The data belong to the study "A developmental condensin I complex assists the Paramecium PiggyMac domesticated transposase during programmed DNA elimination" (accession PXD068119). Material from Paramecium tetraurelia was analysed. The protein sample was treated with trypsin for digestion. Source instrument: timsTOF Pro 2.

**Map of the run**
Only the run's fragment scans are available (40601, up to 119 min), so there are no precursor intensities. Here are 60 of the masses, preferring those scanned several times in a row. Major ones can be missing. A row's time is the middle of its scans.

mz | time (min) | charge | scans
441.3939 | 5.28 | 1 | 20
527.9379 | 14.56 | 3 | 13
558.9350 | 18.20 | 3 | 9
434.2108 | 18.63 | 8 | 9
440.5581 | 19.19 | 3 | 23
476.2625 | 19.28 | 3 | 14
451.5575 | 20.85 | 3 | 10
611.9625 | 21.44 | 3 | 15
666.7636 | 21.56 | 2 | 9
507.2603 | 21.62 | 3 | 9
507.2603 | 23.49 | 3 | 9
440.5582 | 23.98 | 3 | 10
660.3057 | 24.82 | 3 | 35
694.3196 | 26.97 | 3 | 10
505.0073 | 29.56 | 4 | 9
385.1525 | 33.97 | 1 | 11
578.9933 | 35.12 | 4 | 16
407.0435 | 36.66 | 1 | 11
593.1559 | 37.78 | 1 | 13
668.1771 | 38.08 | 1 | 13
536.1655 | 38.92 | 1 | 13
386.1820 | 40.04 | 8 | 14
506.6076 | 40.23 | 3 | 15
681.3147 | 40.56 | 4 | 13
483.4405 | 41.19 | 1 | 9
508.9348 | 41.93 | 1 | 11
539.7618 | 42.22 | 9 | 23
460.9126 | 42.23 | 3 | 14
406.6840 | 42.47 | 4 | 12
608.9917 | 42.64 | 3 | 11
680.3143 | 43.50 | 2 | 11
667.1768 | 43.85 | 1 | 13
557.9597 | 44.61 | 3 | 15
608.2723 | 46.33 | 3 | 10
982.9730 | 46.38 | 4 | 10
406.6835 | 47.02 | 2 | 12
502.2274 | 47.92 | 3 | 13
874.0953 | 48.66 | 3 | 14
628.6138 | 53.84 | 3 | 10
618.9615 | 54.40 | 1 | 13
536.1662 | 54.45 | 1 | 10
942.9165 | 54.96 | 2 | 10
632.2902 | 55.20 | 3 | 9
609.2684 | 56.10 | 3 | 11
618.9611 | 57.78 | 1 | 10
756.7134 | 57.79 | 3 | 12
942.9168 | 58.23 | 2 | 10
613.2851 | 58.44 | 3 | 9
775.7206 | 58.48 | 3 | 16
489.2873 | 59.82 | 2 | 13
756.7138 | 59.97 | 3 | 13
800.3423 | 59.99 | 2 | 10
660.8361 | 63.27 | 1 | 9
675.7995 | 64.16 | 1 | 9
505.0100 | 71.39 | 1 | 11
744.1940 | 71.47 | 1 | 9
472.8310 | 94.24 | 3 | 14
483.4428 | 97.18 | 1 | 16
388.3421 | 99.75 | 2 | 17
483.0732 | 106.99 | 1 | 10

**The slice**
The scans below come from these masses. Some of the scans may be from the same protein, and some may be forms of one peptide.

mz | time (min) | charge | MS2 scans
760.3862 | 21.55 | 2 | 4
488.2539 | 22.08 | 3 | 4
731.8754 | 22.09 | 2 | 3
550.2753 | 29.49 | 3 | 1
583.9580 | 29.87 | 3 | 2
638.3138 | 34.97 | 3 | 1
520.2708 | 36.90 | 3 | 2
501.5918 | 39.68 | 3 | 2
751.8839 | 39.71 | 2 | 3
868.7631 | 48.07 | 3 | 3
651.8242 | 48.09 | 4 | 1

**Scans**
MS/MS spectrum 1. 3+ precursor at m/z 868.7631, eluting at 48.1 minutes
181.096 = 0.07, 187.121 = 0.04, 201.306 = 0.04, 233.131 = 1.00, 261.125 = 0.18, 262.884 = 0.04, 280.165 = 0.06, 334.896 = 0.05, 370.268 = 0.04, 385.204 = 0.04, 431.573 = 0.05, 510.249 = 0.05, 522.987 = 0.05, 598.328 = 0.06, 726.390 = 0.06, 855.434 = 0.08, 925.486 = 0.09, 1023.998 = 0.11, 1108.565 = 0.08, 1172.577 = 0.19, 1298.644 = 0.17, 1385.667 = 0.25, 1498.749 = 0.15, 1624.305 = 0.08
Peaks accounted for: y5 (598.328), y6 (726.390), y8 (925.486), y12 (1298.644), y13 (1385.667), y14 (1498.749), y19(2+) (1023.998), y22(2+) (1172.577), b2 (261.125), a2 (233.131), internal PTVS (385.204)
Matches: {"M(ox)LPTVSSVQM(ox)ISSSQAAQQSLNHK": 0.90}

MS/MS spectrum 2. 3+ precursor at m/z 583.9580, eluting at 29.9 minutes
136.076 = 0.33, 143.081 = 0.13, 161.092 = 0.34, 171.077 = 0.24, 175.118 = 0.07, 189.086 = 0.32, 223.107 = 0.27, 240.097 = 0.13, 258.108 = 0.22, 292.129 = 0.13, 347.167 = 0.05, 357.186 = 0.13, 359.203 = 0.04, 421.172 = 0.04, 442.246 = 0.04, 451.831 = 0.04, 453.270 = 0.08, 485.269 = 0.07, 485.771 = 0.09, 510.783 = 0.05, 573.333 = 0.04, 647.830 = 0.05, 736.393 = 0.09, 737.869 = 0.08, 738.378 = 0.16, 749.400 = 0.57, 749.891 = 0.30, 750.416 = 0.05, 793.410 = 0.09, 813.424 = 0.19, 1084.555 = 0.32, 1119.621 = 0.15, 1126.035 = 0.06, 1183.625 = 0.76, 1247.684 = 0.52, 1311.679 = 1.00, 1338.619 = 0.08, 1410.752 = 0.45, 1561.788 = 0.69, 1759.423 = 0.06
Peaks accounted for: y1 (175.118), y3 (359.203), y7 (813.424), y8(2+) (485.269), y9 (1084.555), y10 (1183.625), y11 (1311.679), y12(2+) (737.869), y13 (1561.788), b2 (189.086), y8-CH4SO(2+) (453.270), y10-CH4SO (1119.621), y11-CH4SO (1247.684), y11-NH3(2+) (647.830), y12-CH4SO (1410.752), b2-H2O (171.077), b3-H2O (258.108), b4-H2O (421.172), a2 (161.092), internal YQ (292.129), imm. Y (136.076)
Matches: {"TSSYQVDRPPIM(ox)PSR": 0.99}

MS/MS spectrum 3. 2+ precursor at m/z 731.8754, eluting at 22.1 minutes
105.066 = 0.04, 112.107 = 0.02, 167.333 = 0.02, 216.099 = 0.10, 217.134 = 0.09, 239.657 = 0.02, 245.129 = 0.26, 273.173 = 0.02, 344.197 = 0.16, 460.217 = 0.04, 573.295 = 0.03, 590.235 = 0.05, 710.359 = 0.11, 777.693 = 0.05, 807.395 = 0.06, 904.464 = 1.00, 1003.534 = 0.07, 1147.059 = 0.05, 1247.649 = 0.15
Peaks accounted for: y6 (573.295), y7 (710.359), y8 (807.395), y9 (904.464), y10 (1003.534), y12 (1247.649), b2 (216.099), b4 (460.217), internal PF-CO (217.134), internal PF (245.129), internal PFV (344.197)
Matches: {"SQPFVPPHAGSNPK": 0.90}

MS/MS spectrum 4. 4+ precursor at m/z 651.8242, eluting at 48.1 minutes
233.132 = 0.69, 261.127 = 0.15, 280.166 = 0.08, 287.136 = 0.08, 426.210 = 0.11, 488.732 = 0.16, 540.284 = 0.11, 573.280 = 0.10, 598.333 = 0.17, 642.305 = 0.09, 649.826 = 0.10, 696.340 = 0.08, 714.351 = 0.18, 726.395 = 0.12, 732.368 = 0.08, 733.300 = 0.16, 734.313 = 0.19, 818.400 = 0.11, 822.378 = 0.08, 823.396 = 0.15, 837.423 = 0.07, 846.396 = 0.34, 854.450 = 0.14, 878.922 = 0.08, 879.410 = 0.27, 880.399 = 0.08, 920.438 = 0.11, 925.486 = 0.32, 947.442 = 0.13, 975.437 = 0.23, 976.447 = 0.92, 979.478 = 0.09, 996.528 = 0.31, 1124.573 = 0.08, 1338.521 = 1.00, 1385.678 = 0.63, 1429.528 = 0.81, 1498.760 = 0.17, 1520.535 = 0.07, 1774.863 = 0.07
Same neutral mass as scan 1, at another charge and at about the same time. Recurring here: that scan's b2, y5, y6, y8, y13 and y14.
Peaks accounted for: y5 (598.333), y6 (726.395), y7 (854.450), y8 (925.486), y9 (996.528), y10 (1124.573), y12(2+) (649.826), y13 (1385.678), y14 (1498.760), y15(2+) (823.396), b2 (261.127), b7 (732.368), y7-NH3 (837.423), y16-NH3(2+) (878.922), b5-H2O (540.284), b7-H2O (714.351), a2 (233.132), internal SQA (287.136)
Matches: {"M(ox)LPTVSSVQM(ox)ISSSQAAQQSLNHK": 0.99}

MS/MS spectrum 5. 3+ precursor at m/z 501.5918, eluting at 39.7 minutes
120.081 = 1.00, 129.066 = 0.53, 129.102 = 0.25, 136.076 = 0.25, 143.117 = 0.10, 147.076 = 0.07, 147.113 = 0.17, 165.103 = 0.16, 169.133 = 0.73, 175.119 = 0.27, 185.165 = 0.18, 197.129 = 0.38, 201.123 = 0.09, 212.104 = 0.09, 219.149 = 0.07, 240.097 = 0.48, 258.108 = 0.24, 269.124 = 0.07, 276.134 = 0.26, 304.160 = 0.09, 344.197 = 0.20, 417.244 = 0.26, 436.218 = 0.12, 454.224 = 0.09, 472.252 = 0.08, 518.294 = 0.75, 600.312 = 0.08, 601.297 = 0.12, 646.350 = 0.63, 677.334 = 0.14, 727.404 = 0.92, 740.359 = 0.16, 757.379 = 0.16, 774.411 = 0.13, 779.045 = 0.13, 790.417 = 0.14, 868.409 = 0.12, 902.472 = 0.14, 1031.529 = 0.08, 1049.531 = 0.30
Peaks accounted for: y1 (175.119), y2 (304.160), y3 (417.244), y4 (518.294), y5 (646.350), y6 (774.411), y7 (902.472), y8 (1049.531), b2 (258.108), b4 (454.224), b5 (601.297), y6-NH3 (757.379), y8-H2O (1031.529), b2-H2O (240.097), b4-H2O (436.218), internal PV-CO (169.133), internal PV (197.129), internal FQ (276.134), internal PVF (344.197), internal QPVF (472.252), internal PVFQQ (600.312), imm. F (120.081)
Matches: {"Q(deam)QPVFQQQTLER": 0.50, "QQ(deam)PVFQQQTLER": 0.45}

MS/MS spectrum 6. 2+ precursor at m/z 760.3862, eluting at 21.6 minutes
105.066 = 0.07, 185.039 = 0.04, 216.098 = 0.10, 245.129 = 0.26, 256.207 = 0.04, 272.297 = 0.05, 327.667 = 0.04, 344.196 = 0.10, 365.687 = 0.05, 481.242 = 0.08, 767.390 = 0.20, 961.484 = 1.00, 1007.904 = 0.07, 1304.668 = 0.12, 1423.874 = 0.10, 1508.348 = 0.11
Peaks accounted for: y7 (767.390), y9 (961.484), y9(2+) (481.242), y12 (1304.668), b2 (216.098), internal PF (245.129), internal PFV (344.196)
Matches: {"SQPFVPPH(cam)AGSNPK": 0.35}

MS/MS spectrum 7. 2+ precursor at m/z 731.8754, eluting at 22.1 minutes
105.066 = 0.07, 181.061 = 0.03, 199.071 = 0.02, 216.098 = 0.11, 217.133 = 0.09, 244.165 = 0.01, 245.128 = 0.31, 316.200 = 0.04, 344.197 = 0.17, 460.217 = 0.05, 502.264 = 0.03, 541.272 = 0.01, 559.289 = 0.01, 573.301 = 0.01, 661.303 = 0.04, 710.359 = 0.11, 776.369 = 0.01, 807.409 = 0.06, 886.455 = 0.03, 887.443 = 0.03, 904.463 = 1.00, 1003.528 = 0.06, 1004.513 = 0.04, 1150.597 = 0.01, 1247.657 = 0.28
The same precursor as scan 3 and at about the same time. The peaks in common include that scan's b2, b4, y6, y7, y8, y9, y10 and y12.
Peaks accounted for: y2 (244.165), y5 (502.264), y6 (573.301), y7 (710.359), y8 (807.409), y9 (904.463), y10 (1003.528), y11 (1150.597), y12 (1247.657), b2 (216.098), b4 (460.217), b5 (559.289), y9-H2O (886.455), y9-NH3 (887.443), b2-NH3 (199.071), b5-H2O (541.272), internal PF-CO (217.133), internal PF (245.128), internal PFV (344.197)
Matches: {"SQPFVPPHAGSNPK": 0.99}

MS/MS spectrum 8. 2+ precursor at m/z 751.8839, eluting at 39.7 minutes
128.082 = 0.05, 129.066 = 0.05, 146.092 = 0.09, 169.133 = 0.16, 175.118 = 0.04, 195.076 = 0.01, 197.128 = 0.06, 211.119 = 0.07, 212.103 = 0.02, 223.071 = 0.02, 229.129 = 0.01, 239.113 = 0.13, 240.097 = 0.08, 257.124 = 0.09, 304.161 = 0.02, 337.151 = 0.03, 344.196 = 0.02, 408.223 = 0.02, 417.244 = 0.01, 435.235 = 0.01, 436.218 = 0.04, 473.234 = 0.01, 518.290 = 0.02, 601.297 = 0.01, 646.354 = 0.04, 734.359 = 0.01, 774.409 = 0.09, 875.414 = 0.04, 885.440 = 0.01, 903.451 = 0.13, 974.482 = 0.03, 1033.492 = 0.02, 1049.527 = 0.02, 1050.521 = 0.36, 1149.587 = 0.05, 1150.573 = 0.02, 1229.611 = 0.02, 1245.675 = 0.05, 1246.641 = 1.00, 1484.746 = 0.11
Peaks accounted for: y1 (175.118), y2 (304.161), y3 (417.244), y4 (518.290), y5 (646.354), y6 (774.409), y7 (903.451), y8 (1050.521), y9 (1149.587), y10 (1246.641), b2 (257.124), y7-H2O (885.440), y8-NH3 (1033.492), y10-NH3 (1229.611), b2-H2O (239.113), b2-NH3 (240.097), b3-NH3 (337.151), b4-H2O (435.235), b4-NH3 (436.218), a2 (229.129), internal PV-CO (169.133), internal PV (197.128), internal PVF (344.196), internal PVFQ(deam)Q (601.297)
Matches: {"QQPVFQ(deam)QQTLER": 0.98}

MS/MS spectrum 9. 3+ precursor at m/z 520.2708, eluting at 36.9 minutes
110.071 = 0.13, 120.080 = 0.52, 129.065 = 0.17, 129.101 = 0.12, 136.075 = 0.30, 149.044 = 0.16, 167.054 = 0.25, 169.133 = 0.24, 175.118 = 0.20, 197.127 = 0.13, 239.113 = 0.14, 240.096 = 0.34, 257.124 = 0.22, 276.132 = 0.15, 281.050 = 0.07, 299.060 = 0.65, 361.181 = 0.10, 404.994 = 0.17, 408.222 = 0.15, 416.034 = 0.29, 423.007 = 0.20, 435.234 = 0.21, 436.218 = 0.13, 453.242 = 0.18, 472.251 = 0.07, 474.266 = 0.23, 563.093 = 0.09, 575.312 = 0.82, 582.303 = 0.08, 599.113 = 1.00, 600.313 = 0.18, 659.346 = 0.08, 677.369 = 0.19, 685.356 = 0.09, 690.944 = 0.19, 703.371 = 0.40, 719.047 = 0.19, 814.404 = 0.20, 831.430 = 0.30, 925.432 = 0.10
Peaks accounted for: y1 (175.118), y2 (361.181), y3 (474.266), y4 (575.312), y5 (703.371), y6 (831.430), b2 (257.124), b4 (453.242), b5 (600.313), y5-H2O (685.356), y6-NH3 (814.404), b2-H2O (239.113), b2-NH3 (240.096), b4-H2O (435.234), b4-NH3 (436.218), b5-H2O (582.303), internal PV-CO (169.133), internal PV (197.127), internal FQ (276.132), internal QPVF (472.251), imm. F (120.080)
Matches: {"QQPVFQQQTLE(cam)R": 0.90}

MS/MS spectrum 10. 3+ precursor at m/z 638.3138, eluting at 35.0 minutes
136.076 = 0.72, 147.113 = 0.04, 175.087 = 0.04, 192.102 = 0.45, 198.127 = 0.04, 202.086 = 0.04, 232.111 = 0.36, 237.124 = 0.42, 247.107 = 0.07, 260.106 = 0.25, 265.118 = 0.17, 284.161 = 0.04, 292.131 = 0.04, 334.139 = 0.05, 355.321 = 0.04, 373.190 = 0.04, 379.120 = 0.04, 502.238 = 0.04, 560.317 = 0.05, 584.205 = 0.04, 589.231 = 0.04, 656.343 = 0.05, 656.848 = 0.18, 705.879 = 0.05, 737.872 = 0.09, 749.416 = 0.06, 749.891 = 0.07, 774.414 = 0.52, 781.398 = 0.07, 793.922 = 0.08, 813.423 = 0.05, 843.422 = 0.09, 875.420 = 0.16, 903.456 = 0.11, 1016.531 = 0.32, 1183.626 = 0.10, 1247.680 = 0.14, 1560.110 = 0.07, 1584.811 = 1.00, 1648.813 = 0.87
Compared with scan 2, this peptide measures about 163.07 Da heavier. Recurring here: that scan's y7, y10 and y12(2+).
Peaks accounted for: y7 (813.423), y10 (1183.626), y11(2+) (656.343), y12(2+) (737.872), y13(2+) (781.398), y14 (1648.813), y15(2+) (875.420), b2 (265.118), y11-CH4SO (1247.680), y12-CH4SO(2+) (705.879), y14-CH4SO (1584.811), b2-H2O (247.107), b3-H2O (334.139), a2 (237.124), imm. Y (136.076)
Matches: {"YTSSYQVDRPPIM(ox)PSR": 0.90}

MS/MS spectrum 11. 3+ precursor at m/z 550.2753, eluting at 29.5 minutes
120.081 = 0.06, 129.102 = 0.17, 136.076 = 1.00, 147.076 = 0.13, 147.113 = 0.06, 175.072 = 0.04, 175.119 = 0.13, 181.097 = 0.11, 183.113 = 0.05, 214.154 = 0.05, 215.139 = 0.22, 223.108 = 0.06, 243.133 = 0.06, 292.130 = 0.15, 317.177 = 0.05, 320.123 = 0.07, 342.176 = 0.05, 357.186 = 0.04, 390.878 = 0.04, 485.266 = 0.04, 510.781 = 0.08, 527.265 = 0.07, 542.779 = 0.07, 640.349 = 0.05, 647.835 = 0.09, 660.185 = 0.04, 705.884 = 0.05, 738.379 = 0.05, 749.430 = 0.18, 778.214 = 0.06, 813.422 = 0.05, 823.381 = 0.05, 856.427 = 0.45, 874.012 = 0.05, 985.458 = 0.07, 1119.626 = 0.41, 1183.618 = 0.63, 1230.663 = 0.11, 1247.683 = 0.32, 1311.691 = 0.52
Compared with scan 2, this peptide measures about 101.05 Da lighter. Shared peaks include that scan's y1, y7, y8(2+), y10 and y11.
Peaks accounted for: y1 (175.119), y7 (813.422), y8(2+) (485.266), y9(2+) (542.779), y10 (1183.618), y11 (1311.691), b2 (175.072), y3-NH3 (342.176), y7-CH4SO (749.430), y9-CH4SO(2+) (510.781), y10-CH4SO (1119.626), y11-CH4SO (1247.683), y11-NH3(2+) (647.835), b3-H2O (320.123), a2 (147.076), internal YQ (292.130), imm. Y (136.076)
Matches: {"SSYQVDRPPIM(ox)PSR": 0.99}

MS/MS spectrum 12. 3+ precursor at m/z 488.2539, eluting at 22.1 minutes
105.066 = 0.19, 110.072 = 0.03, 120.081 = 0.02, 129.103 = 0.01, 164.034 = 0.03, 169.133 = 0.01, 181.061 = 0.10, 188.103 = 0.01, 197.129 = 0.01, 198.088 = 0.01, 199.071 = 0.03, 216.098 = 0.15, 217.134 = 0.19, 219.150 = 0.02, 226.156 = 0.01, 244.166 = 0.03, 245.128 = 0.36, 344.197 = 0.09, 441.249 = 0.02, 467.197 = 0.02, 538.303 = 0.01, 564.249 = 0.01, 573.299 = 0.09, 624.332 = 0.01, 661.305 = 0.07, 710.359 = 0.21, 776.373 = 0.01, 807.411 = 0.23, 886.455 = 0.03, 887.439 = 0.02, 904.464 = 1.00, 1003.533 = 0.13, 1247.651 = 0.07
The same neutral mass as scan 3, in a different charge state and at about the same time. Recurring here: scan 3's b2, y6, y7, y8, y9, y10 and y12.
Peaks accounted for: y2 (244.166), y6 (573.299), y7 (710.359), y8 (807.411), y9 (904.464), y10 (1003.533), y12 (1247.651), y12(2+) (624.332), b2 (216.098), y1-H2O (129.103), y2-H2O (226.156), y9-H2O (886.455), y9-NH3 (887.439), b2-H2O (198.088), b2-NH3 (199.071), a2 (188.103), internal VP-CO (169.133), internal VP (197.129), internal PF-CO (217.134), internal PF (245.128), internal PFV (344.197), internal PFVP (441.249), internal PFVPP (538.303), internal PHAGSN (564.249), imm. H (110.072), imm. F (120.081)
Matches: {"SQPFVPPHAGSNPK": 0.99}

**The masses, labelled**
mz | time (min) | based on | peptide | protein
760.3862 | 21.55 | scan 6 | SQPFVPPH(cam)AGSNPK (only a guess) | PiggyBac transposable element-derived protein domain-containing protein (A0D1N4), if the peptide is right
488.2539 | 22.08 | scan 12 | SQPFVPPHAGSNPK | PiggyBac transposable element-derived protein domain-containing protein (A0D1N4)
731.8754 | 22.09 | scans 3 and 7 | SQPFVPPHAGSNPK | PiggyBac transposable element-derived protein domain-containing protein (A0D1N4)
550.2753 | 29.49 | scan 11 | SSYQVDRPPIM(ox)PSR | PiggyBac transposable element-derived protein domain-containing protein (A0D1N4)
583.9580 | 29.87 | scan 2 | TSSYQVDRPPIM(ox)PSR | PiggyBac transposable element-derived protein domain-containing protein (A0D1N4)
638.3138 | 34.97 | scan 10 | YTSSYQVDRPPIM(ox)PSR | PiggyBac transposable element-derived protein domain-containing protein (A0D1N4)
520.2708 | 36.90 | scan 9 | QQPVFQQQTLE(cam)R | PiggyBac transposable element-derived protein domain-containing protein (A0D1N4)
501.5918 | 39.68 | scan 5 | Q(deam)QPVFQQQTLER (site uncertain) | PiggyBac transposable element-derived protein domain-containing protein (A0D1N4)
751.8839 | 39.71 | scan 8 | QQPVFQ(deam)QQTLER | PiggyBac transposable element-derived protein domain-containing protein (A0D1N4)
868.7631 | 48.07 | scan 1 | M(ox)LPTVSSVQM(ox)ISSSQAAQQSLNHK | PiggyBac transposable element-derived protein domain-containing protein (A0D1N4)
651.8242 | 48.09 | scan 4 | M(ox)LPTVSSVQM(ox)ISSSQAAQQSLNHK | PiggyBac transposable element-derived protein domain-containing protein (A0D1N4)

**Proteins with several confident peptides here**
- Scans 1, 2, 3, 4, 5, 7, 8, 9, 10, 11 and 12: 6 peptides of PiggyBac transposable element-derived protein domain-containing protein (GSPATT00012475001, A0D1N4). These scans cover residues 302-339 and 365-392 of its 1085 residues. Scan 6 may belong here too.